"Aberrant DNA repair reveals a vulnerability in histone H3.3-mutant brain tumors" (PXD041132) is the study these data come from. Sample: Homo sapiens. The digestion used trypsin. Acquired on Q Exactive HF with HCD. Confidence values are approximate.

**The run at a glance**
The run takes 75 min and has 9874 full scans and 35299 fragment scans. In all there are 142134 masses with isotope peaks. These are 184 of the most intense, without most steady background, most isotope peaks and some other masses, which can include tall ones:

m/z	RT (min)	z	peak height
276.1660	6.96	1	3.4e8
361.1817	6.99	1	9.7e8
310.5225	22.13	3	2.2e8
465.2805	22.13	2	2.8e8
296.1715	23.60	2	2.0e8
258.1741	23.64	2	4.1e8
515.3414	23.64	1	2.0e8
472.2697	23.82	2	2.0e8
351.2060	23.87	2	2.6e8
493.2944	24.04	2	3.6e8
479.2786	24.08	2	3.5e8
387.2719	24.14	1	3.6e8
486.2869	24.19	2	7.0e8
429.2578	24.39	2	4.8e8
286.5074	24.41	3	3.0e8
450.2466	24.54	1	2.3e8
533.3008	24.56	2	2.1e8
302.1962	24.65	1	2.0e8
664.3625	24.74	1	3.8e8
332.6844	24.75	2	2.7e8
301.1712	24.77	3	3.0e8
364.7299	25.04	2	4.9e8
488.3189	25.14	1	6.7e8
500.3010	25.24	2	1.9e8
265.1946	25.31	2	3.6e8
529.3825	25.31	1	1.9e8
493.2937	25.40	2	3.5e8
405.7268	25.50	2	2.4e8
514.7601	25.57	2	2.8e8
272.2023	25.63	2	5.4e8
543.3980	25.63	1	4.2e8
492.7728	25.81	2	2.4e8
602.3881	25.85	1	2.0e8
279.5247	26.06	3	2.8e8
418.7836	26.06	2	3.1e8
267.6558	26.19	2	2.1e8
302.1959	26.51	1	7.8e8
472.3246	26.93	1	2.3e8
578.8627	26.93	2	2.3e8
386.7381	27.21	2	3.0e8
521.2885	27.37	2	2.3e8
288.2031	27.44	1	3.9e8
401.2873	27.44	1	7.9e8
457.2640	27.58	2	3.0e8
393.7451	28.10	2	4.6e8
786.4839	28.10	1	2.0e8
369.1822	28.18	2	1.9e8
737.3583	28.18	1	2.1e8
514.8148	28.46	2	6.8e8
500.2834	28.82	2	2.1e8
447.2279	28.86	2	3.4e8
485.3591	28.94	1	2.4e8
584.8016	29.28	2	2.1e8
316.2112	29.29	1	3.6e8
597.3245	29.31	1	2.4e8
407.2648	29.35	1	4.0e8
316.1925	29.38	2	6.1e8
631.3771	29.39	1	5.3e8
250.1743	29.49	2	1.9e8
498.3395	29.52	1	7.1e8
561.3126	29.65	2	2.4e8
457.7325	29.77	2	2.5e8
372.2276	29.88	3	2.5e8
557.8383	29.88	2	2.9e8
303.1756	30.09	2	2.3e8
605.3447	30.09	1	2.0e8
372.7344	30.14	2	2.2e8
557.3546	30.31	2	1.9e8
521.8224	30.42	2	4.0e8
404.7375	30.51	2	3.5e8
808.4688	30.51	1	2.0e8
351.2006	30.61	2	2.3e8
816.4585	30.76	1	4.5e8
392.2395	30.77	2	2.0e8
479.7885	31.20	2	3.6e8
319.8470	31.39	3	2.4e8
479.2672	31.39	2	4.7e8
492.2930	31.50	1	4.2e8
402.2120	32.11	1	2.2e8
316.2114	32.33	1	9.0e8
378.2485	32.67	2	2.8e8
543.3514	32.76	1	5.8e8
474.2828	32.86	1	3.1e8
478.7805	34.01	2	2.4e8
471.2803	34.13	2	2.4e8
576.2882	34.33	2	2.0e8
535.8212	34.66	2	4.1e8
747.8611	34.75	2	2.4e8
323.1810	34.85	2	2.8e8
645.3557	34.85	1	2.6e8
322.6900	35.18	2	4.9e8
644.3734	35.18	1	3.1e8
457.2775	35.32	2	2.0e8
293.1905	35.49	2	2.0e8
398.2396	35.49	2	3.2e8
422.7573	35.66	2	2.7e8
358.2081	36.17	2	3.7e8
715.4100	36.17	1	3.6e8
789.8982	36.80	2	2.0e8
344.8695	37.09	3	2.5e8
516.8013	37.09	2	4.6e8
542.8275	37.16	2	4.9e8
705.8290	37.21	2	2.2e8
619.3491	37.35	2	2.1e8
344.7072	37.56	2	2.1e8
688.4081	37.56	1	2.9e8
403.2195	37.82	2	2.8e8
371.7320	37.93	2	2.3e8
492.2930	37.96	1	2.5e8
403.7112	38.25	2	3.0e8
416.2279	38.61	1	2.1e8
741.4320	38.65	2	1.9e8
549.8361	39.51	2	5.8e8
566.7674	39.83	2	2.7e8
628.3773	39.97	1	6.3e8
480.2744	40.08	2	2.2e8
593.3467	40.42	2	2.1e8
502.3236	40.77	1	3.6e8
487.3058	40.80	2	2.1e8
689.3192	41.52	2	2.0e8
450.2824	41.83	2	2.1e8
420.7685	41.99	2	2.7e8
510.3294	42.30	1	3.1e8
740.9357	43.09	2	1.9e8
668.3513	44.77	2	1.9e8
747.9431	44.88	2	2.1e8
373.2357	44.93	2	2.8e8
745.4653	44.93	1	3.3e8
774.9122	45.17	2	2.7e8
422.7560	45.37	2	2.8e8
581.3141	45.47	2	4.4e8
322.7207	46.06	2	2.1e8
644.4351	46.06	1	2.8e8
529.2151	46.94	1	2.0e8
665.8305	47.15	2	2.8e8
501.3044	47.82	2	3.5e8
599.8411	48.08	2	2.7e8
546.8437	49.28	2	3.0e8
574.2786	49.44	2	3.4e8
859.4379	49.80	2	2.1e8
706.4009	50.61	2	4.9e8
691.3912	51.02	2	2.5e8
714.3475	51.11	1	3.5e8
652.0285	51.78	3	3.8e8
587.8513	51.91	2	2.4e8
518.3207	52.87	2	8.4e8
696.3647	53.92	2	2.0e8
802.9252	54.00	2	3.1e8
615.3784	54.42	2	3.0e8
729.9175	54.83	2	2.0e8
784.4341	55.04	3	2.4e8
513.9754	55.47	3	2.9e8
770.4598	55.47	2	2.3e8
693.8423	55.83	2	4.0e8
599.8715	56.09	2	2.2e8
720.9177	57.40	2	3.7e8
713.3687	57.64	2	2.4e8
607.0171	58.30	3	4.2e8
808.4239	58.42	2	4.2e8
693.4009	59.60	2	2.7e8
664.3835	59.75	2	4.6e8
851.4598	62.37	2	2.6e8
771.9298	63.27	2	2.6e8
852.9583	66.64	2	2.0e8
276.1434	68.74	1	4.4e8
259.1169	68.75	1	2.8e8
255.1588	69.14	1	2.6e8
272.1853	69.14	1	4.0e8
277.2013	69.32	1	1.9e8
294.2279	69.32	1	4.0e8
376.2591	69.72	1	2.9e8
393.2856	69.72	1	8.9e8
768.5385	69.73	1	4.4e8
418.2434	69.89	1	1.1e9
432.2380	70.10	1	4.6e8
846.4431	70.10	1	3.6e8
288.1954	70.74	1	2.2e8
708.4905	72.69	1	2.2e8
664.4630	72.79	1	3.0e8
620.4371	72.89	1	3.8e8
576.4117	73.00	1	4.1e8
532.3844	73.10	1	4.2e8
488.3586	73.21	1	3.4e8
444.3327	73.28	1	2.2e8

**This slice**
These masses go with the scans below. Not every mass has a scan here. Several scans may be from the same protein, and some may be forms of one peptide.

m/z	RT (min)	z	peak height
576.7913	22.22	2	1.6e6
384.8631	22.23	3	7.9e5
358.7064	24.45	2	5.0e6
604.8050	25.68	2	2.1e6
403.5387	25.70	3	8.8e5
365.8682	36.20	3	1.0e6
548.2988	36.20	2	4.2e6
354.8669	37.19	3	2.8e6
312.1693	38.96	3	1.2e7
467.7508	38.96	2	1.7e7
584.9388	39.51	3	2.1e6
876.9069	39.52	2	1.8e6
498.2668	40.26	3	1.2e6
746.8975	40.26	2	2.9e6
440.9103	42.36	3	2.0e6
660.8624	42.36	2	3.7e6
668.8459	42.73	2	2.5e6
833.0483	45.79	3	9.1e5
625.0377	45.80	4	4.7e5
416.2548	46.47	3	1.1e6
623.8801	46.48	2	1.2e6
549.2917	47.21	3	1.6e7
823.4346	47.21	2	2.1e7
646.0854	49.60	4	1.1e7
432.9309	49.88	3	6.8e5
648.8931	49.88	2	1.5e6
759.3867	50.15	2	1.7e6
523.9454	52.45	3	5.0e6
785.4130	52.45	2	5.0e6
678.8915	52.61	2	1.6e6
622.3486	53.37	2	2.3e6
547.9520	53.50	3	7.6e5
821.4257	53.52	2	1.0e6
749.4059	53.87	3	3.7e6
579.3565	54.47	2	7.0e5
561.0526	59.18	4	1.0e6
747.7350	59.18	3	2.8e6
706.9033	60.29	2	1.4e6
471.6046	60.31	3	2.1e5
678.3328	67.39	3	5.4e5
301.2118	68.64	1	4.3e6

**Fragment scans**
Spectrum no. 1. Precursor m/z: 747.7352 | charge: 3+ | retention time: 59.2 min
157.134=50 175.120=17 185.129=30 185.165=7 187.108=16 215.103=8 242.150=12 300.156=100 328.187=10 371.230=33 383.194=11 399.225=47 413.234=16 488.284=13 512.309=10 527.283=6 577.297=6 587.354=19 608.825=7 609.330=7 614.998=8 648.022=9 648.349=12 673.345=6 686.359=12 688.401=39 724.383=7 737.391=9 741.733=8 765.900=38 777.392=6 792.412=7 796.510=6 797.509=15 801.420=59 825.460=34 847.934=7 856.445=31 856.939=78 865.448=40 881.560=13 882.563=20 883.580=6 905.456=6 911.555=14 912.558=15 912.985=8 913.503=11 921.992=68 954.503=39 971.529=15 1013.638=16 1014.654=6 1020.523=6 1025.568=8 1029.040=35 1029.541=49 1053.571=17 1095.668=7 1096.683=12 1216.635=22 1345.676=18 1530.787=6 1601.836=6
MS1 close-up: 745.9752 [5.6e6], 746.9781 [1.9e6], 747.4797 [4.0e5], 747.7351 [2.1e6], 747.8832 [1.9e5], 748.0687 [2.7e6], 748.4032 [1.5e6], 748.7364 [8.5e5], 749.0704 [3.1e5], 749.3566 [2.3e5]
Ranked matches:
- ALDVIQAGKEYVEHTVK[+56.0262]ER, probability 90%
Source protein: DnaJ homolog subfamily C member 8 (DNAJC8, O75937)
Labelled peaks: 300.16 b3+ | 856.94 y14-NH3++ | 921.99 y15++ | 801.42 y13++ | 157.13 a2+ | 1029.54 y17++ iso1 | 399.23 b4+ | 865.45 y14++ | 688.40 y5+ | 954.50 y7+ | 765.90 y12++ | 1029.04 y17++ | 825.46 y6+ | 371.23 a4+ | 856.45 y14-H2O++ | 185.13 b2+ | 1216.64 y9+ | 587.35 y4+ | 1345.68 y10+ | 175.12 y1+ | 1053.57 y8+ | 187.11 int DV-CO | 413.23 y6++ | 971.53 y16++ | 488.28 y3+ | 242.15 int IQ | 686.36 y17+++ | 512.31 b5+ | 328.19 int LDV | 737.39 y11++ | 648.02 y16+++ | 215.10 int DV | 1025.57 b10+ | 912.99 y15-H2O++ | 741.73 p-H2O+++ | 792.41 y13-H2O++ | 609.33 y9++ iso1 | 608.83 y9++ | 1020.52 y17-NH3++ | 1530.79 y12+ | 1601.84 y13+ | 673.35 y10++

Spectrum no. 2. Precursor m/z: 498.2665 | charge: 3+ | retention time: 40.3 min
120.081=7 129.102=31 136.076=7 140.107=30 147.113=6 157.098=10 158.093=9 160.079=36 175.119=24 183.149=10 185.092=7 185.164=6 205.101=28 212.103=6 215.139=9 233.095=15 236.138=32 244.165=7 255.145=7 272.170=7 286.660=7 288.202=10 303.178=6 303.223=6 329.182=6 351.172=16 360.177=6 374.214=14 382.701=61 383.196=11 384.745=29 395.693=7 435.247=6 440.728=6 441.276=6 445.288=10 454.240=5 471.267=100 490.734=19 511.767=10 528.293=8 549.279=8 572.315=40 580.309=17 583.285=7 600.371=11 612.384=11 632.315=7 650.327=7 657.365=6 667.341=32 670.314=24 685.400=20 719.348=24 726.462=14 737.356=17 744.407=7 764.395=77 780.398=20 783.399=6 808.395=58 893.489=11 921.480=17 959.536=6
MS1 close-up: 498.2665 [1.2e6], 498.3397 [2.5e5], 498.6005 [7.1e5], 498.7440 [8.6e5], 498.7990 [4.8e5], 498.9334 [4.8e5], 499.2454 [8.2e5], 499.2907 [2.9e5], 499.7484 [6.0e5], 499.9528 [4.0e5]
Ranked matches:
- RGFSTTSAITPAAGR, probability 99%
Source protein: Keratin, type II cytoskeletal 75 (KRT75, O95678) (or a close relative), a common contaminant
Labelled peaks: 471.27 y5+ | 808.40 b8+ | 572.32 y6+ | 236.14 y5++ | 175.12 y1+ | 719.35 b7-H2O+ | 780.40 a8+ | 685.40 y7+ | 921.48 b9+ | 737.36 b7+ | 374.21 y4+ | 893.49 a9+ | 511.77 b10++ | 158.09 y1-NH3+ | 549.28 b5+ | 395.69 b8-H2O++ | 120.08 imm F | 632.32 b6-H2O+ | 650.33 b6+ | 286.66 y6++ | 303.18 y3+ | 360.18 b7-H2O++ | 454.24 y5-NH3+

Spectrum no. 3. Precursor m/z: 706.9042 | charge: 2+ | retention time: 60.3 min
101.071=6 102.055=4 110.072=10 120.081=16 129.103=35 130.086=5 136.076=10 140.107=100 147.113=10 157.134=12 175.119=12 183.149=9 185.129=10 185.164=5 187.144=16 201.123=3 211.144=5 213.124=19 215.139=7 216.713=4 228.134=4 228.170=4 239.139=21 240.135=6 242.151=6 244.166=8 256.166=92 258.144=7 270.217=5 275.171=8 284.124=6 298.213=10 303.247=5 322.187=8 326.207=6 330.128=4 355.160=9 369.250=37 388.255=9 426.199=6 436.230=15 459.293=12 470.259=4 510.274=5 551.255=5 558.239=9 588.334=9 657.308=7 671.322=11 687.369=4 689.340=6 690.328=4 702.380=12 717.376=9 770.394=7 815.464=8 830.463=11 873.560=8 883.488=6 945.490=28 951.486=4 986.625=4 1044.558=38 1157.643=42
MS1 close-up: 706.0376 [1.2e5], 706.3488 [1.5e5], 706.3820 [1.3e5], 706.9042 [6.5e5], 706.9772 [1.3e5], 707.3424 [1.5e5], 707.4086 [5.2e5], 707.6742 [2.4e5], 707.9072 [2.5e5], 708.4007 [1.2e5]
Ranked matches:
- AK[+56.0262]LVDLEEALQK, probability 90%
Source protein: Keratin, type II cytoskeletal 75 (KRT75, O95678) (or a close relative), a common contaminant
Labelled peaks: 256.17 b2+ | 1157.64 y10+ | 1044.56 y9+ | 369.25 b3+ | 129.10 y1-H2O+ | 945.49 y8+ | 239.14 b2-NH3+ | 459.29 y4+ | 157.13 int AL-CO | 830.46 y7+ | 185.13 int AL | 298.21 int K[+56.0262]L | 147.11 y1+ | 717.38 y6+ | 588.33 y5+ | 388.26 y3+ | 275.17 y2+ | 258.14 y2-NH3+ | 101.07 imm Q | 242.15 int LQ | 270.22 int K[+56.0262]L-CO | 130.09 y1-NH3+ | 330.13 int EEA | 228.17 a2+ | 102.06 imm E

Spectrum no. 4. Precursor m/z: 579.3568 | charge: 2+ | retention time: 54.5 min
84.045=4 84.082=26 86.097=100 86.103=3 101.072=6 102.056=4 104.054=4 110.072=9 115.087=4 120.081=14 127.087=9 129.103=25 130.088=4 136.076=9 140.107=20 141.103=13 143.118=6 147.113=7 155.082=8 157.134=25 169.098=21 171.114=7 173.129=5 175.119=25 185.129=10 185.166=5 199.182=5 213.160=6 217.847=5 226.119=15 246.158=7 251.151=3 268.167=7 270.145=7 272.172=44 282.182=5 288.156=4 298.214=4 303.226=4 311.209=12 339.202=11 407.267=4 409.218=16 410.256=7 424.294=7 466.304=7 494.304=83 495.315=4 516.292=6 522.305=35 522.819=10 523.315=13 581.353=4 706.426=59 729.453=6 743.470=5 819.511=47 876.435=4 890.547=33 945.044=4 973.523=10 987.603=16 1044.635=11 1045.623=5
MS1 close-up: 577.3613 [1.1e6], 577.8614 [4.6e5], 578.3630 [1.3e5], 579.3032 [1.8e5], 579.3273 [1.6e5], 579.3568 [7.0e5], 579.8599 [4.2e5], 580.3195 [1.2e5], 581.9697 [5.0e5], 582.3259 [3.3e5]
Ranked matches:
- LGPALK[+56.0262]IYAR, probability 90%
Source protein: Polyhomeotic-like protein 2 (PHC2, Q8IXK0)
Labelled peaks: 86.10 imm L/I | 494.30 y8++ | 706.43 y5+ | 819.51 y6+ | 522.31 y4+ | 890.55 y7+ | 157.13 int AL-CO | 175.12 y1+ | 169.10 int PA | 409.22 y3+ | 987.60 y8+ | 226.12 int GPA | 523.32 y9++ iso1 | 141.10 int PA-CO | 311.21 a4+ | 1044.64 y9+ | 339.20 b4+ | 522.82 y9++ | 185.13 int AL | 136.08 imm Y | 127.09 int GP-CO | 155.08 int GP | 268.17 b3+ | 466.30 int PALK[+56.0262] | 246.16 y2+ | 410.26 y6++ | 171.11 b2+ | 143.12 a2+ | 282.18 int PAL | 298.21 int LK[+56.0262]

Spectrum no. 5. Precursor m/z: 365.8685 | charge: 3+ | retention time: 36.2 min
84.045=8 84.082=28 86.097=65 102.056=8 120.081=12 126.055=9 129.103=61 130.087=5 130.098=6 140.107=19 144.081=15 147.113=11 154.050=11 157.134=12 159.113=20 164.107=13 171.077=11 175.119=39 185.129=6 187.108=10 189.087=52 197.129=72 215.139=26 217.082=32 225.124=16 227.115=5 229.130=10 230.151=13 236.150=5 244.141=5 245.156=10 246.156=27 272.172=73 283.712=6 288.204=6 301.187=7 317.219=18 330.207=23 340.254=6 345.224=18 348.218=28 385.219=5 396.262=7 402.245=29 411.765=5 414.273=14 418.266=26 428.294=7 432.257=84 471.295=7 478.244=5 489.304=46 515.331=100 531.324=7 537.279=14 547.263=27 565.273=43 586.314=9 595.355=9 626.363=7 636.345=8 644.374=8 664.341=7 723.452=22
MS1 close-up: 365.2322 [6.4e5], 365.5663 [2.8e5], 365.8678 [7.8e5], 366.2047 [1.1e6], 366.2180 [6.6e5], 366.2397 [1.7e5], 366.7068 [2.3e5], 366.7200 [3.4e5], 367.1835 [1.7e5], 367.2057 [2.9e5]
Ranked matches:
- SRFSSVSVAR, probability 99%
Source protein: Keratin, type II cytoskeletal 75 (KRT75, O95678) (or a close relative), a common contaminant
Labelled peaks: 432.26 y4+ | 565.27 b5+ | 175.12 y1+ | 547.26 b5-H2O+ | 246.16 y2+ | 345.22 y3+ | 537.28 a5+ | 120.08 imm F | 229.13 y2-NH3+ | 636.35 a6+ | 531.32 y5+ | 664.34 b6+ | 478.24 b4+ | 244.14 b2+ | 227.12 b2-NH3+

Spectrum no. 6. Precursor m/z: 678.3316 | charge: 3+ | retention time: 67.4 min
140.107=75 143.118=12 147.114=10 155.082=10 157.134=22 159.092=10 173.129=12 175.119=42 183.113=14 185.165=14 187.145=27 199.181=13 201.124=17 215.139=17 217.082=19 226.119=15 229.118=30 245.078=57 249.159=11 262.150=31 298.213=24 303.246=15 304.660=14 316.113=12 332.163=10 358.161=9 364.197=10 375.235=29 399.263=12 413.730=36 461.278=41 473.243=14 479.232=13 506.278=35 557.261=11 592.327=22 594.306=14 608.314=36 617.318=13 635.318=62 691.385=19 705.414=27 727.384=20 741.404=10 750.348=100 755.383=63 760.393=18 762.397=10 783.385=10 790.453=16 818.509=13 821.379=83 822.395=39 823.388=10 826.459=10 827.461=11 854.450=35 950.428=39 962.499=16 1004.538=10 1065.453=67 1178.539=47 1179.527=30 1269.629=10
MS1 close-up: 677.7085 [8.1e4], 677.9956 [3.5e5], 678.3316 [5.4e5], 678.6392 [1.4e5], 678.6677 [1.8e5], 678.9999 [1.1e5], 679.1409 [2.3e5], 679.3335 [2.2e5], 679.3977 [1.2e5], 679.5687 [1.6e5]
Ranked matches:
- YIK[+56.0262]M[+15.9949]FVLDEADEMLSR picked at isotope +1, probability 90%
Source protein: Eukaryotic initiation factor 4A-I (EIF4A1, P60842)
Labelled peaks: 750.35 y6+ | 821.38 y7+ | 1065.45 y9+ | 755.38 b5+ | 635.32 y5+ | 245.08 int DE | 1178.54 y10+ | 175.12 y1+ | 461.28 b3+ | 950.43 y8+ | 608.31 b4+ | 506.28 y4+ | 854.45 b6+ | 262.15 y2+ | 229.12 int LD | 375.24 y3+ | 298.21 int IK[+56.0262] | 727.38 a5+ | 691.39 b5-CH4SO+ | 217.08 int DE-CO | 201.12 int LS | 790.45 b6-CH4SO+ | 183.11 int LS-H2O | 304.66 b4++ | 479.23 int K[+56.0262]M[+15.9949]F | 173.13 int LS-CO | 316.11 int DEA | 249.16 a2+ | 827.46 a6+ iso1 | 332.16 int K[+56.0262]M[+15.9949] | 826.46 a6+ | 358.16 int LDE

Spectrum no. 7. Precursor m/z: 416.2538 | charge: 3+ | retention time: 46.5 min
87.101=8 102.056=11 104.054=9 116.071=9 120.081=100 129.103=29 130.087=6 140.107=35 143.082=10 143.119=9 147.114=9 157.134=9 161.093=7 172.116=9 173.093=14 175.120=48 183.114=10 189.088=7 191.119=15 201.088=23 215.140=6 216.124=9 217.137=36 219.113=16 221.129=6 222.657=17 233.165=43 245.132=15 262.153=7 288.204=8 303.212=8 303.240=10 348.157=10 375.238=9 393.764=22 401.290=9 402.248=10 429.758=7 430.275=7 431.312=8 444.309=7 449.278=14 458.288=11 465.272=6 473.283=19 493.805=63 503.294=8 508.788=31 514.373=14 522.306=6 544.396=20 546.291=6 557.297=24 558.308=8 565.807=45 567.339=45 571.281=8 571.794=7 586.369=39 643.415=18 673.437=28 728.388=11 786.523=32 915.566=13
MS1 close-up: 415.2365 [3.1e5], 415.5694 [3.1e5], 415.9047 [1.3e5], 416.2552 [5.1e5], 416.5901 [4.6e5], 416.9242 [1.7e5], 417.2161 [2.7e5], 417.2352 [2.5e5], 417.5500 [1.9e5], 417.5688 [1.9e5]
Ranked matches:
- LFAELEIKRK, probability 99%
Source protein: DnaJ homolog subfamily C member 8 (DNAJC8, O75937)
Labelled peaks: 120.08 imm F | 493.81 y8++ | 567.34 y9++ | 233.17 a2+ | 786.52 y6+ | 129.10 y1-H2O+ | 673.44 y5+ | 393.76 y6++ | 544.40 y4+ | 449.28 y7-H2O++ | 915.57 y7+ | 458.29 y7++ | 102.06 imm E | 348.16 int FAE | 147.11 y1+ | 431.31 y3+ | 303.21 y2+ | 130.09 y1-NH3+

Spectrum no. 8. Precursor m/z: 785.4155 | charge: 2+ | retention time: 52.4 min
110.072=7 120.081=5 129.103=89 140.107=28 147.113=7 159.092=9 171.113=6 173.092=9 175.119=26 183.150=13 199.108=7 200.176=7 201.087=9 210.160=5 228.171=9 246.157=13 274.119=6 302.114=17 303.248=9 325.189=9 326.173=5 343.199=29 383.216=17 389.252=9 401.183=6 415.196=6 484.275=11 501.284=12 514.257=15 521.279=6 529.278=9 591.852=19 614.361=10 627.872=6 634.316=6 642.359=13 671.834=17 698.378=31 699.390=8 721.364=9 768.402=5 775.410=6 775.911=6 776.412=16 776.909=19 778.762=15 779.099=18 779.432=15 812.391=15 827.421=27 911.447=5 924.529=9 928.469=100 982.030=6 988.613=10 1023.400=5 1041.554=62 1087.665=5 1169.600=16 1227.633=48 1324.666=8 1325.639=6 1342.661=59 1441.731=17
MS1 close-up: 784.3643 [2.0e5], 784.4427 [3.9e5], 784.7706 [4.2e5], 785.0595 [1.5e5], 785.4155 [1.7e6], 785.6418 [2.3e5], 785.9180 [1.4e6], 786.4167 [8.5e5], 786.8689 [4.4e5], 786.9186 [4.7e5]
Ranked matches:
- KVDWLTEK[+56.0262]MHAR, probability 90%
Source protein: Eukaryotic initiation factor 4A-I (EIF4A1, P60842) (or a close relative)
Labelled peaks: 928.47 y7+ | 1041.55 y8+ | 1342.66 y10+ | 1227.63 y9+ | 698.38 y5+ | 343.20 b3+ | 827.42 y6+ | 175.12 y1+ | 776.91 p-NH3++ | 671.83 y10++ | 302.11 int DW | 383.22 y3+ | 1441.73 y11+ | 776.41 p-H2O++ | 1169.60 b9-H2O+ | 514.26 y4+ | 246.16 y2+ | 642.36 b5+ | 501.28 a4+ | 159.09 imm W | 721.36 y11++ | 325.19 b3-H2O+ | 529.28 b4+ | 228.17 b2+ | 1324.67 b10+ | 200.18 a2+ | 110.07 imm H | 415.20 int DWL | 521.28 y8++ | 1325.64 y10-NH3+ | 274.12 int DW-CO | 401.18 int VDW | 911.45 y7-NH3+ | 326.17 b3-NH3+ | 210.16 b2-H2O+

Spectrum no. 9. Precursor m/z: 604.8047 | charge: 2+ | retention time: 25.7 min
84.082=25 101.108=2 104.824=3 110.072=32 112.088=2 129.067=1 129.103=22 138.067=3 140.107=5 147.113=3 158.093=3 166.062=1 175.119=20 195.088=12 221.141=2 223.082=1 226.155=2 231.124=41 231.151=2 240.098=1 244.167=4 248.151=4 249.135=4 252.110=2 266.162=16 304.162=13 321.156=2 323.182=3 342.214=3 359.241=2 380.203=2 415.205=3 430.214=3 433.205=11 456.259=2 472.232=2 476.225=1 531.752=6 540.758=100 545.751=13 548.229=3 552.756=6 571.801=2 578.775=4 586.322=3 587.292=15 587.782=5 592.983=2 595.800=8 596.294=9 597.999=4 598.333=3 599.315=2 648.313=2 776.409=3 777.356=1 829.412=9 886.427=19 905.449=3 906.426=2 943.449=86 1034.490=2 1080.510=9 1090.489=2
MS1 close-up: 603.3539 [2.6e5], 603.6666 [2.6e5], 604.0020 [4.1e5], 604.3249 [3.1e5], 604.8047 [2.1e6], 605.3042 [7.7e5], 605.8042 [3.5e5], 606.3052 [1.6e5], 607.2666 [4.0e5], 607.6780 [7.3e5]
Ranked matches:
- KHGGPK[+56.0262]DEER, probability 85%
- none of these, probability 15%
Source protein: Superoxide dismutase [Cu-Zn] (SOD1, P00441)
Labelled peaks: 540.76 y9++ | 943.45 y8+ | 110.07 imm H | 84.08 imm K-NH3 | 175.12 y1+ | 886.43 y7+ | 266.16 b2+ | 304.16 y2+ | 195.09 int HG | 433.21 y3+ | 596.29 p-NH3++ | 829.41 y6+ | 1080.51 y9+ | 595.80 p-H2O++ | 531.75 y9-H2O++ | 248.15 b2-H2O+ | 249.14 b2-NH3+ | 323.18 b3+ | 776.41 b7+ | 415.21 y6++ | 905.45 b8+ | 548.23 y4+ | 158.09 y1-NH3+ | 101.11 a1+ | 472.23 y8++ | 380.20 b4+ | 1034.49 b9+ | 252.11 int HGG | 112.09 imm R-NH3

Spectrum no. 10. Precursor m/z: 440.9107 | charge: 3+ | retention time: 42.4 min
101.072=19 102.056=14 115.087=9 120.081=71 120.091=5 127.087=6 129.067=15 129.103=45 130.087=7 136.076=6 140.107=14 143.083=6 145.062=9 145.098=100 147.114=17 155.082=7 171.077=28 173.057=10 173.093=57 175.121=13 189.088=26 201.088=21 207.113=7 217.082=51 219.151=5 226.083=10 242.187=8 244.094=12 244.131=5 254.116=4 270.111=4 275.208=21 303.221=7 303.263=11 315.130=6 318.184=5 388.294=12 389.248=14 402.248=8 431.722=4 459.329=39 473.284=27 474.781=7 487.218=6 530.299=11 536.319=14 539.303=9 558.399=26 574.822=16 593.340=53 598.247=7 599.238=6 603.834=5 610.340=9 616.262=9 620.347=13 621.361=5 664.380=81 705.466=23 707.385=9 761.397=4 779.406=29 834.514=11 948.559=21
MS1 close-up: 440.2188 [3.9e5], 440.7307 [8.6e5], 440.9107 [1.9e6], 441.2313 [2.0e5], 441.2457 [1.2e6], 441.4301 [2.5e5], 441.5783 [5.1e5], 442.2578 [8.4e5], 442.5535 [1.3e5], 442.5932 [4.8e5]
Ranked matches:
- TAAENEFVALKK, probability 99%
Source protein: Keratin, type II cytoskeletal 75 (KRT75, O95678) (or a close relative), a common contaminant
Labelled peaks: 145.10 a2+ | 120.08 imm F | 173.09 b2+ | 129.10 y1-H2O+ | 459.33 y4+ | 558.40 y5+ | 705.47 y6+ | 275.21 y2+ | 201.09 int AE | 948.56 y8+ | 147.11 y1+ | 574.82 y10++ | 102.06 imm E | 388.29 y3+ | 244.09 int EN | 834.51 y7+ | 530.30 y9-H2O++ | 226.08 int EN-H2O | 610.34 y11++ | 616.26 b6+ | 115.09 int AA-CO | 539.30 y9++ | 242.19 int LK | 474.78 y8++ | 155.08 b2-H2O+ | 598.25 b6-H2O+ | 130.09 y1-NH3+ | 315.13 int AEN | 487.22 b5+ | 143.08 int AA | 599.24 b6-NH3+ | 244.13 b3+ | 318.18 int FVA

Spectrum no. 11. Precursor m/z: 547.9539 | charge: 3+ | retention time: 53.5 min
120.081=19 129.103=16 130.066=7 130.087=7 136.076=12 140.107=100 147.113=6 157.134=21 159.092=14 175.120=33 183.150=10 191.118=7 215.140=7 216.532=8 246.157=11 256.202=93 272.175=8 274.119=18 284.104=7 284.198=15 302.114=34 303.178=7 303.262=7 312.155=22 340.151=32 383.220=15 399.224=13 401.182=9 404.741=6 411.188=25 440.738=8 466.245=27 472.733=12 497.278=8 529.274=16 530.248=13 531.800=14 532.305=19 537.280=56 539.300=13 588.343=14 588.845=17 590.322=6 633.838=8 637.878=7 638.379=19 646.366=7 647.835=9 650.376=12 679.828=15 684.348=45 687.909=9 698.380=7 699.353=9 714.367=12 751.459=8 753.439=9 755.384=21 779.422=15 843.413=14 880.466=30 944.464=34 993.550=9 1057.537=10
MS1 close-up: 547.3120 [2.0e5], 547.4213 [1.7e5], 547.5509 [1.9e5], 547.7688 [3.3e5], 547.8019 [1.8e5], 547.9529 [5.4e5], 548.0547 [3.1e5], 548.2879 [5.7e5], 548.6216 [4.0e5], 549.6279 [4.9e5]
Relative to scan 8, this peptide measures about 72.02 Da heavier. Recurring here: that scan's y1+, y2+ and y3+.
Ranked matches:
- K[+56.0262]VDWLTEK[+56.0262]M[+15.9949]HAR, probability 85%
- none of these, probability 15%
Source protein: Eukaryotic initiation factor 4A-I (EIF4A1, P60842) (or a close relative)
Labelled peaks: 256.20 a2+ | 944.46 y7+ | 175.12 y1+ | 880.47 y7-CH4SO+ | 157.13 a1+ | 529.27 y8++ | 679.83 y10++ | 383.22 y3+ | 284.20 b2+ | 159.09 imm W | 843.41 y6+ | 530.25 y4+ | 399.22 b3+ | 472.73 y7++ | 650.38 y5-CH4SO+ | 714.37 y5+ | 246.16 y2+ | 1057.54 y8+ | 993.55 y8-CH4SO+ | 401.18 int VDW | 440.74 y7-CH4SO++ | 497.28 y8-CH4SO++ | 698.38 b5+

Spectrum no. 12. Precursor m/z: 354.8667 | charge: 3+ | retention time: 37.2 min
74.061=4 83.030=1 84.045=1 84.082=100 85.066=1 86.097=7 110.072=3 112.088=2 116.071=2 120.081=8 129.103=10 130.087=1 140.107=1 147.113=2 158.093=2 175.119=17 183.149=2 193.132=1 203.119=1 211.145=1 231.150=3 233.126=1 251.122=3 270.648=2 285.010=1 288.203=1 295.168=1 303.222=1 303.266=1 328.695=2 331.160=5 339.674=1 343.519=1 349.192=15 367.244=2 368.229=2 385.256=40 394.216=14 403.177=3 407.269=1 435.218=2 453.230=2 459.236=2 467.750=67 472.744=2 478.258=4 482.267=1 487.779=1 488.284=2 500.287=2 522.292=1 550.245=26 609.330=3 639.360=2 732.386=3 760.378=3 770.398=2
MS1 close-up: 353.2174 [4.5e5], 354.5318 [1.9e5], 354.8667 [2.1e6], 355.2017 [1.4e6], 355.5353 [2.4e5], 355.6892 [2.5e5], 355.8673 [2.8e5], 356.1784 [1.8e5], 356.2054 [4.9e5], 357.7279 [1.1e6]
Ranked matches:
- KFMRDPIR, probability 99%
Source protein: Eukaryotic initiation factor 4A-I (EIF4A1, P60842) (or a close relative)
Labelled peaks: 84.08 imm K-NH3 | 467.75 y7++ | 385.26 y3+ | 550.25 int FMRD | 175.12 y1+ | 349.19 p-NH3+++ | 394.22 y6++ | 120.08 imm F | 86.10 imm L/I | 331.16 b5-NH3++ | 403.18 int MRD | 368.23 y3-NH3+ | 639.36 y5-NH3+ | 459.24 y7-NH3++ | 770.40 y6-NH3+ | 500.29 y4+ | 158.09 y1-NH3+ | 112.09 imm R-NH3 | 367.24 y3-H2O+ | 328.70 y5++ | 183.15 int PI-CO | 435.22 int FMR | 339.67 b5++ | 211.15 int PI | 193.13 y3++ | 288.20 y2+

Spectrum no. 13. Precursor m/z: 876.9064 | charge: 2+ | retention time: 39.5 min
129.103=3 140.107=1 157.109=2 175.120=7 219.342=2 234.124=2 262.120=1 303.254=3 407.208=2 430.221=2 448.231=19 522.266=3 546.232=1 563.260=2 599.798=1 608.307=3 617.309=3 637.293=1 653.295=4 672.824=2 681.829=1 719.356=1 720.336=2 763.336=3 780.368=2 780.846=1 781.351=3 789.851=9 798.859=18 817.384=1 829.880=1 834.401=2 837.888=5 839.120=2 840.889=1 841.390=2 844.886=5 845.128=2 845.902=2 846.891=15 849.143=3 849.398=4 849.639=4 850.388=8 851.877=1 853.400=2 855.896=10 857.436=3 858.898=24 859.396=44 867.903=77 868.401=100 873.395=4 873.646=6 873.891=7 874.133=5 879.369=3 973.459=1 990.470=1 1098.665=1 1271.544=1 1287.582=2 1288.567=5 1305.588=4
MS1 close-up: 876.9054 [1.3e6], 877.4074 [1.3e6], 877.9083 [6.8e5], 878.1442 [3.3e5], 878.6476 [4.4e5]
Ranked matches:
- NFEESRDGRVDSWR, probability 99%
Source protein: DnaJ homolog subfamily C member 8 (DNAJC8, O75937)
Labelled peaks: 868.40 p-NH3++ | 867.90 p-H2O++ | 448.23 y3+ | 789.85 b13++ | 175.12 y1+ | 1288.57 b11-NH3+ | 1305.59 b11+ | 653.30 b11++ | 608.31 y10-H2O++ | 617.31 y10++ | 763.34 b6+ | 857.44 y7-H2O+ | 1287.58 b11-H2O+ | 430.22 y3-H2O+ | 234.12 a2+ | 563.26 y4+ | 157.11 y1-H2O+ | 672.82 y11-H2O++ | 546.23 y4-NH3+ | 973.46 y8-NH3+ | 990.47 y8+ | 780.85 b13-H2O++ | 262.12 b2+ | 681.83 y11++

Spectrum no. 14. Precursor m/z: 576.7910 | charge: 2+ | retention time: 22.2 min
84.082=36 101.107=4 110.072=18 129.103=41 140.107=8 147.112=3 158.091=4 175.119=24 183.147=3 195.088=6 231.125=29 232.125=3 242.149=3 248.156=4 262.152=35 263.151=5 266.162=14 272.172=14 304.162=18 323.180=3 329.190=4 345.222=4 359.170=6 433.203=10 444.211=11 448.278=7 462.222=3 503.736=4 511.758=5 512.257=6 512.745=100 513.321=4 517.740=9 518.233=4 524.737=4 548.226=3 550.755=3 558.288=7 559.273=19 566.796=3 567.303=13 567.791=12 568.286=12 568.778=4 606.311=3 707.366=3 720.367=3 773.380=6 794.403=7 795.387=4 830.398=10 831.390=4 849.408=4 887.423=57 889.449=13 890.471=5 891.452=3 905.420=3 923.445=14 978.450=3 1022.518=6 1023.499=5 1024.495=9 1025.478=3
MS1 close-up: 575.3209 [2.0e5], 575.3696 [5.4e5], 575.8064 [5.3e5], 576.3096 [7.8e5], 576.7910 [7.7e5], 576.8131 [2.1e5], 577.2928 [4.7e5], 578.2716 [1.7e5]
Against scan 9, this peptide measures about 56.03 Da lighter. Shared peaks include that scan's b2+, b3+, y1+, y2+, y3+ and y4+. Moved by the same mass: that scan's b7+ to 720.37, b8+ to 849.41, b9+ to 978.45, y6+ to 773.38, y7+ to 830.40.
Ranked matches:
- KHGGPKDEER, probability 99%
Source protein: Superoxide dismutase [Cu-Zn] (SOD1, P00441)
Labelled peaks: 512.75 y9++ | 887.42 y8+ | 84.08 imm K-NH3 | 175.12 y1+ | 110.07 imm H | 304.16 y2+ | 266.16 b2+ | 567.79 p-H2O++ | 568.29 p-NH3++ | 444.21 y8++ | 830.40 y7+ | 433.20 y3+ | 1024.50 y9+ | 195.09 int HG | 773.38 y6+ | 849.41 b8+ | 158.09 y1-NH3+ | 101.11 a1+ | 503.74 y9-H2O++ | 720.37 b7+ | 978.45 b9+ | 548.23 y4+ | 323.18 b3+

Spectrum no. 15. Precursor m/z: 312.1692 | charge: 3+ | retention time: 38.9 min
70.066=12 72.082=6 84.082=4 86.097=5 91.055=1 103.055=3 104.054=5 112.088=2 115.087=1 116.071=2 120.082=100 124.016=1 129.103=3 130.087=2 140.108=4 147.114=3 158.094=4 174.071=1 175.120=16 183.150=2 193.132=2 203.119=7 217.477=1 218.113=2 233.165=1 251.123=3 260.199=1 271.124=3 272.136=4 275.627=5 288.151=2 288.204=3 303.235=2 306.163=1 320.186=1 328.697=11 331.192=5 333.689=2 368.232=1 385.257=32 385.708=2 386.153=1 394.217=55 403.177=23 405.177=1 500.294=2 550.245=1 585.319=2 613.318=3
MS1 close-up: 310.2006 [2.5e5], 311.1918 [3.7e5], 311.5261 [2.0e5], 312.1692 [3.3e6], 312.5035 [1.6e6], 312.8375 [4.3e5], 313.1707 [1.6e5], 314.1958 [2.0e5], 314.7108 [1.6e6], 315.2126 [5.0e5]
Compared with scan 12, this peptide measures about 128.09 Da lighter. The peaks in common include scan 12's y1+, y2+, y3+, y3++, y5++ and y6++. Shifted by that mass, divided by the ion's charge: scan 12's b5++ to 275.63 (b4++ here).
Ranked matches:
- FMRDPIR, probability 99%
Source protein: Eukaryotic initiation factor 4A-I (EIF4A1, P60842) (or a close relative)
Labelled peaks: 120.08 imm F | 394.22 y6++ | 385.26 y3+ | 403.18 int MRD | 175.12 y1+ | 70.07 imm P | 328.70 y5++ | 275.63 b4++ | 104.05 imm M | 86.10 imm L/I | 158.09 y1-NH3+ | 272.14 int RD | 288.20 y2+ | 251.12 a2+ | 193.13 y3++ | 112.09 imm R-NH3 | 288.15 int MR | 385.71 y6-NH3++ | 218.11 b3++ | 306.16 p-H2O+++ | 368.23 y3-NH3+ | 320.19 y5-NH3++ | 550.25 b4+

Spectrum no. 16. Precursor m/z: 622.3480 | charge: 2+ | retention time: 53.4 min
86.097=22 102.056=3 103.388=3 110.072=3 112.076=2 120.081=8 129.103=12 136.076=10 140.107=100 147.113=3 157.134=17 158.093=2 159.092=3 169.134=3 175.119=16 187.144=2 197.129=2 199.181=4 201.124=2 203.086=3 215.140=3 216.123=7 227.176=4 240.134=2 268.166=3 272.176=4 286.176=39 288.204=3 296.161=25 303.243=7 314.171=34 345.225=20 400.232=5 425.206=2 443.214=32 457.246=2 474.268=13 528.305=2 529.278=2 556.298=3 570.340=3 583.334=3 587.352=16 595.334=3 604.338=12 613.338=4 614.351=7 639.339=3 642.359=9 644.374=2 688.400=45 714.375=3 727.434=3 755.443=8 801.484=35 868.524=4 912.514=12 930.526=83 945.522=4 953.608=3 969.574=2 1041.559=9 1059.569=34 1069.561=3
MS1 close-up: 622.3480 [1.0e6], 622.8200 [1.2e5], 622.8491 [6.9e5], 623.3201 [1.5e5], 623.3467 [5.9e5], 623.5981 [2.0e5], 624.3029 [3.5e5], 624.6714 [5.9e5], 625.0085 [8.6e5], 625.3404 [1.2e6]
Ranked matches:
- K[+56.0262]EELTLEGIR, probability 90%
Source protein: Eukaryotic initiation factor 4A-I (EIF4A1, P60842)
Labelled peaks: 930.53 y8+ | 688.40 y6+ | 286.18 a2+ | 801.48 y7+ | 1059.57 y9+ | 314.17 b2+ | 443.21 b3+ | 296.16 b2-H2O+ | 86.10 imm L/I | 345.23 y3+ | 157.13 a1+ | 587.35 y5+ | 175.12 y1+ | 474.27 y4+ | 912.51 y8-H2O+ | 1041.56 y9-H2O+ | 613.34 p-H2O++ | 215.14 int LT | 102.06 imm E | 556.30 b4+ | 639.34 b5-H2O+ | 288.20 y2+ | 425.21 b3-H2O+ | 187.14 int LT-CO | 528.31 a4+ | 197.13 int LT-H2O | 457.25 y4-NH3+ | 158.09 y1-NH3+

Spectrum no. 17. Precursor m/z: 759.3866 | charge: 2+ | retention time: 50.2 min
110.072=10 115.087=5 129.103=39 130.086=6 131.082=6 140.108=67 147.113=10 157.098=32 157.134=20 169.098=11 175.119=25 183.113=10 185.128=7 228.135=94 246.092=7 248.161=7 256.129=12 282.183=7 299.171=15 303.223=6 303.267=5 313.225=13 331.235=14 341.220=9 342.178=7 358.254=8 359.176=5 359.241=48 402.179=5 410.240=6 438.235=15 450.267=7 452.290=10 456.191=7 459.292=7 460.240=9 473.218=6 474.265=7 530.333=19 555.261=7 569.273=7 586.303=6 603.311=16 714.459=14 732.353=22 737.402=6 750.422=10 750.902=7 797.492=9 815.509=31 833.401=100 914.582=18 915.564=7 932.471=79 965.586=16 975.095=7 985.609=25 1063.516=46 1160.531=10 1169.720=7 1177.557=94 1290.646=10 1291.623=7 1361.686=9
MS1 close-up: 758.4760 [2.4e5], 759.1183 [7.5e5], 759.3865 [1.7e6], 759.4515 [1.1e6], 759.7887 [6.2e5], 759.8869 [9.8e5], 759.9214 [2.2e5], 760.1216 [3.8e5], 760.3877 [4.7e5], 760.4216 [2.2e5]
Ranked matches:
- GVAINMVTEEDK[+56.0262]R, probability 90%
Source protein: Eukaryotic initiation factor 4A-I (EIF4A1, P60842)
Labelled peaks: 833.40 y6+ | 1177.56 y9+ | 228.14 b3+ | 932.47 y7+ | 359.24 y2+ | 1063.52 y8+ | 129.10 a2+ | 157.10 b2+ | 175.12 y1+ | 732.35 y5+ | 157.13 int AI-CO | 603.31 y4+ | 299.17 int AIN | 438.24 b5-NH3+ | 313.23 a4+ | 1160.53 y9-NH3+ | 1290.65 y10+ | 1361.69 y11+ | 341.22 b4+ | 569.27 b6-NH3+ | 185.13 int AI | 246.09 int NM | 474.27 y3+ | 586.30 b6+ | 359.18 int INM

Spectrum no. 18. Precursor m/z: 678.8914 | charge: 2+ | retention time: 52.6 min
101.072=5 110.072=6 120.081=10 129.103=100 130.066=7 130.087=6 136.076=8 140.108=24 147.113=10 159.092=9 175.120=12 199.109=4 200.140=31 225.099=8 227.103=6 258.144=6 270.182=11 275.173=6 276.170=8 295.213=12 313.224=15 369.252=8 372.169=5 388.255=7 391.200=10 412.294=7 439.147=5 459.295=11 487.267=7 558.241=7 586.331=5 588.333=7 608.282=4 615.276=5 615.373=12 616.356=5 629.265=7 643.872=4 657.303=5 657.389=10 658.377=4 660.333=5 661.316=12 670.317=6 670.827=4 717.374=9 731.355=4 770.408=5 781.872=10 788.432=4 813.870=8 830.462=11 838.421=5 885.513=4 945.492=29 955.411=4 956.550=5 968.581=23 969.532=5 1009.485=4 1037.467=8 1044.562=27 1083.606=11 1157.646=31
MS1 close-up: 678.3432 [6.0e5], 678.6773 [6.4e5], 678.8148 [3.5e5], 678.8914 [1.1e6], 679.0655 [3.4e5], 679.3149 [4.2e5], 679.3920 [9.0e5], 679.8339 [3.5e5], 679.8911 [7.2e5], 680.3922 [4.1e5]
Compared with scan 3, the neutral mass is about 56.03 Da lighter. Recurring here: that scan's y3+, y4+, y5+, y6+, y7+, y8+, y9+ and y10+. Moved by the same mass: that scan's b2+ to 200.14, b3+ to 313.22.
Ranked matches:
- AKLVDLEEALQK, probability 99%
Source protein: Keratin, type II cytoskeletal 75 (KRT75, O95678) (or a close relative), a common contaminant
Labelled peaks: 129.10 y1-H2O+ | 200.14 b2+ | 1157.65 y10+ | 945.49 y8+ | 1044.56 y9+ | 313.22 b3+ | 295.21 b3-H2O+ | 459.30 y4+ | 830.46 y7+ | 147.11 y1+ | 717.37 y6+ | 588.33 y5+ | 412.29 b4+ | 388.26 y3+ | 275.17 y2+ | 258.14 y2-NH3+ | 130.09 y1-NH3+ | 101.07 imm Q | 969.53 b9+

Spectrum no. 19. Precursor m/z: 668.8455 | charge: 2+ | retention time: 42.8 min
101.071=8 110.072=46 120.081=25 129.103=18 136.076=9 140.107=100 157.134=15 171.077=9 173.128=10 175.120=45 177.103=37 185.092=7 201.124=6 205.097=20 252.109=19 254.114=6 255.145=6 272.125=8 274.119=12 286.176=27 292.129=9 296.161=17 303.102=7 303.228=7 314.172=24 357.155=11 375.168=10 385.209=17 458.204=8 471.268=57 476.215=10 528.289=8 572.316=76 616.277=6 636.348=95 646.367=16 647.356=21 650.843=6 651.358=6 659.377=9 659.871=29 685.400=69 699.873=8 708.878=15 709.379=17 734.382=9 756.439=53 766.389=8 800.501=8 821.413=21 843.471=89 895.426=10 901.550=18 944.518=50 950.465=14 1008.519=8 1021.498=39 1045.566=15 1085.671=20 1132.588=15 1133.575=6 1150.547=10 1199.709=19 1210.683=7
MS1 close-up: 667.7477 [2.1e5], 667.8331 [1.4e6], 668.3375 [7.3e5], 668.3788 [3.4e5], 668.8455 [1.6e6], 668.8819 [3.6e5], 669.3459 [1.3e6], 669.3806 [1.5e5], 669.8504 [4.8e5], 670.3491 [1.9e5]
Against scan 2, this peptide measures about 156.10 Da lighter. Shared peaks include scan 2's y1+, y5+, y6+ and y7+.
Ranked matches:
- GFSTTSAITPAAGR, probability 99%
Source protein: Keratin, type II cytoskeletal 75 (KRT75, O95678) (or a close relative), a common contaminant
Labelled peaks: 843.47 y9+ | 572.32 y6+ | 685.40 y7+ | 471.27 y5+ | 756.44 y8+ | 944.52 y10+ | 175.12 y1+ | 177.10 a2+ | 286.18 int AIT | 120.08 imm F | 205.10 b2+ | 1045.57 y11+ | 1132.59 y12+ | 274.12 b3-H2O+ | 476.22 b5-H2O+ | 375.17 b4-H2O+ | 292.13 b3+

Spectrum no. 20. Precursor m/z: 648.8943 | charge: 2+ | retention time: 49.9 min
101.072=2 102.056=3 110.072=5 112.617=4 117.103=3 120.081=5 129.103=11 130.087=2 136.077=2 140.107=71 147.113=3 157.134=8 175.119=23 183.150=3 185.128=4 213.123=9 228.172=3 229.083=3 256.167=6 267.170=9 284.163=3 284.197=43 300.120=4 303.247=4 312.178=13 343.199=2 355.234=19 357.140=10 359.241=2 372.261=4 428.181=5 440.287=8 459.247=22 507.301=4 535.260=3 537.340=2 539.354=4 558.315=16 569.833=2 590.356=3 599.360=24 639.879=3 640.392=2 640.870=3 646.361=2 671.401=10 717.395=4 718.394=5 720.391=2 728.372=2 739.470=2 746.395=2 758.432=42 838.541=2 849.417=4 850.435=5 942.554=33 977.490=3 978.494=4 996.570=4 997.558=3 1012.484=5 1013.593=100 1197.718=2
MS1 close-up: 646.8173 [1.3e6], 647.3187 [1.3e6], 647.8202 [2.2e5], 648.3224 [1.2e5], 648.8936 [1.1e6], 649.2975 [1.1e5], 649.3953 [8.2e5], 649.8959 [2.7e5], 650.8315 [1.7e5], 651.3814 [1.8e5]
Ranked matches:
- VK[+56.0262]AK[+56.0262]SIVFHR, probability 90%
Source protein: GTP-binding nuclear protein Ran (RAN, P62826)
Labelled peaks: 1013.59 y8+ | 284.20 b2+ | 758.43 y6+ | 942.55 y7+ | 599.36 y9++ | 175.12 y1+ | 459.25 y3+ | 355.23 b3+ | 558.32 y4+ | 312.18 y2+ | 671.40 y5+ | 267.17 b2-NH3+ | 440.29 int K[+56.0262]AK[+56.0262] | 256.17 int K[+56.0262]A | 120.08 imm F | 110.07 imm H | 996.57 y8-NH3+ | 539.35 b4+ | 507.30 y8++ | 228.17 int K[+56.0262]A-CO | 590.36 y9-H2O++ | 1197.72 y9+ | 343.20 int AK[+56.0262]S | 838.54 b7+ | 739.47 b6+

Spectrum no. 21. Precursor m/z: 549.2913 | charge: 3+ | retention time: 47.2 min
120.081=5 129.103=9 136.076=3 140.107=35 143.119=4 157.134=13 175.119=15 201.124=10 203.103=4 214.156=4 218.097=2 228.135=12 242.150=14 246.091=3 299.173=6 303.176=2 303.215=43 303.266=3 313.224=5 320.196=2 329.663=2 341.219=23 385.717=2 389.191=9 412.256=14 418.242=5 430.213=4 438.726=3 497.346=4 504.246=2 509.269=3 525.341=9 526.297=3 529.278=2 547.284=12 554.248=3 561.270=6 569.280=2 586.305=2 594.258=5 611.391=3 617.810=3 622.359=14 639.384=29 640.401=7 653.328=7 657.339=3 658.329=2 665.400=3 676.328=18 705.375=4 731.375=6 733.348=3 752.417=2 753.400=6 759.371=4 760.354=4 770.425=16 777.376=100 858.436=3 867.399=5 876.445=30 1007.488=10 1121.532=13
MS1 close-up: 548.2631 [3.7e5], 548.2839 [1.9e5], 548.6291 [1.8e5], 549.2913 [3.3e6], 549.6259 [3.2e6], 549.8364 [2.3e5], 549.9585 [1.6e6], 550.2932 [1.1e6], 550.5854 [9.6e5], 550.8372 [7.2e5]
Ranked matches:
- [+56.0262]-KGVAINMVTEEDKR, probability 90%
Source protein: Eukaryotic initiation factor 4A-I (EIF4A1, P60842)
Labelled peaks: 777.38 y6+ | 303.22 y2+ | 876.45 y7+ | 639.38 b6+ | 341.22 b3+ | 676.33 y5+ | 770.43 b7+ | 175.12 y1+ | 412.26 b4+ | 622.36 b6-NH3+ | 242.15 b2+ | 1121.53 y9+ | 157.13 a1+ | 547.28 y4+ | 228.14 int IN | 1007.49 y8+ | 201.12 int VT | 389.19 y6++ | 525.34 b5+ | 653.33 y11++ | 731.38 y13++ | 299.17 int AIN | 753.40 b7-NH3+ | 561.27 y9++ | 313.22 a3+ | 418.24 y3+ | 497.35 a5+ | 430.21 y7-NH3++ | 760.35 y6-NH3+ | 214.16 a2+ | 759.37 y6-H2O+ | 438.73 y7++ | 617.81 y10++ | 246.09 int NM | 858.44 y7-H2O+ | 611.39 a6+ | 320.20 b6++ | 218.10 int NM-CO | 504.25 y8++ | 385.72 b7++ | 329.66 y5-H2O++ | 752.42 b7-H2O+ | 529.28 y4-H2O+

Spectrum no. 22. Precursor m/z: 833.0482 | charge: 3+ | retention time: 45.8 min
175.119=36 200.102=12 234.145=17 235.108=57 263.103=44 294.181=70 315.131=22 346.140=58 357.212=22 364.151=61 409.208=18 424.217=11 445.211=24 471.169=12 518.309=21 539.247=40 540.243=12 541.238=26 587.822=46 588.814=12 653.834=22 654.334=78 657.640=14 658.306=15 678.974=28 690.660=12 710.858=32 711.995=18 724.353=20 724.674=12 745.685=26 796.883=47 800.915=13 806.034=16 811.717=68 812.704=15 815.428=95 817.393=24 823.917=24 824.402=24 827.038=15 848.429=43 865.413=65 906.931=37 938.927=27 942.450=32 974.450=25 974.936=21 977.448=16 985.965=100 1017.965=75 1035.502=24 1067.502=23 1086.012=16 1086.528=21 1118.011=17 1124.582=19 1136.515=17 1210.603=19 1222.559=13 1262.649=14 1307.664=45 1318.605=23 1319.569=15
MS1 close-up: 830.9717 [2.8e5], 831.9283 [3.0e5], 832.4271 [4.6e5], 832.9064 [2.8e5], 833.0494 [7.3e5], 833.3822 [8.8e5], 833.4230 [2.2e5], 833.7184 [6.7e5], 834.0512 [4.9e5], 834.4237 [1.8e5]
Ranked matches:
- DFTVSAM[+15.9949]HGDMDQKERDVIMR, probability 99%
Source protein: Eukaryotic initiation factor 4A-I (EIF4A1, P60842)
Labelled peaks: 985.97 y17-CH4SO++ | 1017.97 y17++ | 811.72 p-CH4SO+++ | 865.41 y14++ | 364.15 b3+ | 346.14 b3-H2O+ | 235.11 a2+ | 796.88 y13++ | 587.82 y9++ | 263.10 b2+ | 906.93 y15-CH4SO++ | 175.12 y1+ | 942.45 y16-CH4SO++ | 710.86 y11++ | 938.93 y15++ | 745.69 y19+++ | 974.45 y16++ | 1035.50 y18-CH4SO++ | 445.21 b4-H2O+ | 1067.50 y18++ | 518.31 y4+ | 1118.01 y19++ | 827.04 p-H2O+++

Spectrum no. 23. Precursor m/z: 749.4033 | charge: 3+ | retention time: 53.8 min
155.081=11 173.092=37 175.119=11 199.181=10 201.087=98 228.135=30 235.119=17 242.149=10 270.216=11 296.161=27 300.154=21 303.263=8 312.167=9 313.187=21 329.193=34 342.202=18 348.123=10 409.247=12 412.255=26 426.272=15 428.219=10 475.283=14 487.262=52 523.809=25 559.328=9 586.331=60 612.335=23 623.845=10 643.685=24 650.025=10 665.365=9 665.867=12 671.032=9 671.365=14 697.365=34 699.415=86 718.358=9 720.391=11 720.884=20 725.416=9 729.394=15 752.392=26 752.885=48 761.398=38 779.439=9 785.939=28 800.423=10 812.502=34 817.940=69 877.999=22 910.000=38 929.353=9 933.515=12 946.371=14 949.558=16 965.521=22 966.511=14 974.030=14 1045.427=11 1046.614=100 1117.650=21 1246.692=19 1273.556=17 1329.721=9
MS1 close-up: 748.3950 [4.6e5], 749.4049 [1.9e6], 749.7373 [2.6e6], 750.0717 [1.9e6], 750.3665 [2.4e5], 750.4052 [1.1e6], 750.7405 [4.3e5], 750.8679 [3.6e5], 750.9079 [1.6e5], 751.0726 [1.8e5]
Ranked matches:
- AEVQK[+56.0262]LQM[+15.9949]EAPHIIVGTPGR, probability 90%
Source protein: Eukaryotic initiation factor 4A-I (EIF4A1, P60842)
Labelled peaks: 1046.61 y10+ | 201.09 b2+ | 699.42 y7+ | 817.94 y15++ | 586.33 y6+ | 487.26 y5+ | 752.89 y14-NH3++ | 761.40 y14++ | 910.00 y16++ | 173.09 a2+ | 697.37 y13++ | 812.50 y8+ | 329.19 y3+ | 228.14 int VQ | 785.94 y15-CH4SO++ | 752.39 y14-H2O++ | 412.26 int VQK[+56.0262] | 523.81 y10++ | 612.34 b5+ | 965.52 y17-NH3++ | 878.00 y16-CH4SO++ | 313.19 int QK[+56.0262] | 300.15 b3+ | 1117.65 y11+ | 1246.69 y12+ | 235.12 int PH | 949.56 y9+ | 426.27 int QK[+56.0262]L | 729.39 y14-CH4SO++ | 475.28 y9++ | 974.03 y17++ | 665.87 y13-CH4SO++ iso1 | 155.08 int PG | 175.12 y1+ | 348.12 int M[+15.9949]EA | 428.22 b4+ | 623.85 y12++ | 242.15 int LQ | 725.42 b6+ | 559.33 y11++ | 665.37 y13-CH4SO++ | 312.17 y3-NH3+ | 1329.72 y13-CH4SO+

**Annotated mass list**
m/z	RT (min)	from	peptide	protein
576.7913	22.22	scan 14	KHGGPKDEER	SOD1
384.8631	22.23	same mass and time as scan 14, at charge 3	KHGGPKDEER	SOD1
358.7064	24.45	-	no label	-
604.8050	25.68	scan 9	KHGGPK[+56.0262]DEER	SOD1
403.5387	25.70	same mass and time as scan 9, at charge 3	KHGGPK[+56.0262]DEER	SOD1
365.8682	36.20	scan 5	SRFSSVSVAR	KRT75 (or a close relative), a contaminant
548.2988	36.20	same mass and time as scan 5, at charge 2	SRFSSVSVAR	KRT75 (or a close relative), a contaminant
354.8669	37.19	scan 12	KFMRDPIR	EIF4A1 (or a close relative)
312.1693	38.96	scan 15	FMRDPIR	EIF4A1 (or a close relative)
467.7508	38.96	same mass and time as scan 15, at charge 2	FMRDPIR	EIF4A1 (or a close relative)
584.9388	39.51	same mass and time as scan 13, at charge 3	NFEESRDGRVDSWR	DNAJC8
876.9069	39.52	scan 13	NFEESRDGRVDSWR	DNAJC8
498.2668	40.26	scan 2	RGFSTTSAITPAAGR	KRT75 (or a close relative), a contaminant
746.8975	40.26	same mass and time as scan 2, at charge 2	RGFSTTSAITPAAGR	KRT75 (or a close relative), a contaminant
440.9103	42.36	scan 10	TAAENEFVALKK	KRT75 (or a close relative), a contaminant
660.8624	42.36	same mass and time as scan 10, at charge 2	TAAENEFVALKK	KRT75 (or a close relative), a contaminant
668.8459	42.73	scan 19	GFSTTSAITPAAGR	KRT75 (or a close relative), a contaminant
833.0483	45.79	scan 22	DFTVSAM[+15.9949]HGDMDQKERDVIMR	EIF4A1
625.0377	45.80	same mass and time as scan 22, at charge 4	DFTVSAM[+15.9949]HGDMDQKERDVIMR	EIF4A1
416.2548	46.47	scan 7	LFAELEIKRK	DNAJC8
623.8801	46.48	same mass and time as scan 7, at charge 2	LFAELEIKRK	DNAJC8
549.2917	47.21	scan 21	[+56.0262]-KGVAINMVTEEDKR	EIF4A1
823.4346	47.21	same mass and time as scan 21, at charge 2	[+56.0262]-KGVAINMVTEEDKR	EIF4A1
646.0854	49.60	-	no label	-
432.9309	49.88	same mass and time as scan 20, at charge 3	VK[+56.0262]AK[+56.0262]SIVFHR	RAN
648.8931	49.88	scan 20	VK[+56.0262]AK[+56.0262]SIVFHR	RAN
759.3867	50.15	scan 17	GVAINMVTEEDK[+56.0262]R	EIF4A1
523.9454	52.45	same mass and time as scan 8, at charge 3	KVDWLTEK[+56.0262]MHAR	EIF4A1 (or a close relative)
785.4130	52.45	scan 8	KVDWLTEK[+56.0262]MHAR	EIF4A1 (or a close relative)
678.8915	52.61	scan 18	AKLVDLEEALQK	KRT75 (or a close relative), a contaminant
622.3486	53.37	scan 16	K[+56.0262]EELTLEGIR	EIF4A1
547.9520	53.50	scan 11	K[+56.0262]VDWLTEK[+56.0262]M[+15.9949]HAR	EIF4A1 (or a close relative)
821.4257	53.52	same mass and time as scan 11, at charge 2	K[+56.0262]VDWLTEK[+56.0262]M[+15.9949]HAR	EIF4A1 (or a close relative)
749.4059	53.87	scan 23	AEVQK[+56.0262]LQM[+15.9949]EAPHIIVGTPGR	EIF4A1
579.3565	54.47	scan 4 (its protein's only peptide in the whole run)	LGPALK[+56.0262]IYAR	PHC2 (rests on one peptide)
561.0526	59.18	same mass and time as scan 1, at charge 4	ALDVIQAGKEYVEHTVK[+56.0262]ER	DNAJC8
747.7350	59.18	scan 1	ALDVIQAGKEYVEHTVK[+56.0262]ER	DNAJC8
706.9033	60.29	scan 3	AK[+56.0262]LVDLEEALQK	KRT75 (or a close relative), a contaminant
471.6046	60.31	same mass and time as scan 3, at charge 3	AK[+56.0262]LVDLEEALQK	KRT75 (or a close relative), a contaminant
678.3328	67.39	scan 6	YIK[+56.0262]M[+15.9949]FVLDEADEMLSR picked at isotope +1	EIF4A1
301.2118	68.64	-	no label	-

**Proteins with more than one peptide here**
- Scans 1, 7 and 13: 3 peptides of DnaJ homolog subfamily C member 8 (DNAJC8, O75937). These scans cover residues 119-137, 169-178 and 211-224 of its 253 residues.
- Scans 2, 3, 5, 10, 18 and 19: 5 peptides of Keratin, type II cytoskeletal 75 (KRT75, O95678), a common contaminant. These scans cover residues 15-39, 247-258 and 411-422 of its 551 residues.
- Scans 6, 8, 11, 12, 15, 16, 17, 21, 22 and 23: 9 peptides of Eukaryotic initiation factor 4A-I (EIF4A1, P60842). These scans cover residues 142-161, 175-190, 226-233, 238-247, 284-316 and 369-382 of its 406 residues. 3 of the peptides could also come from a close relative.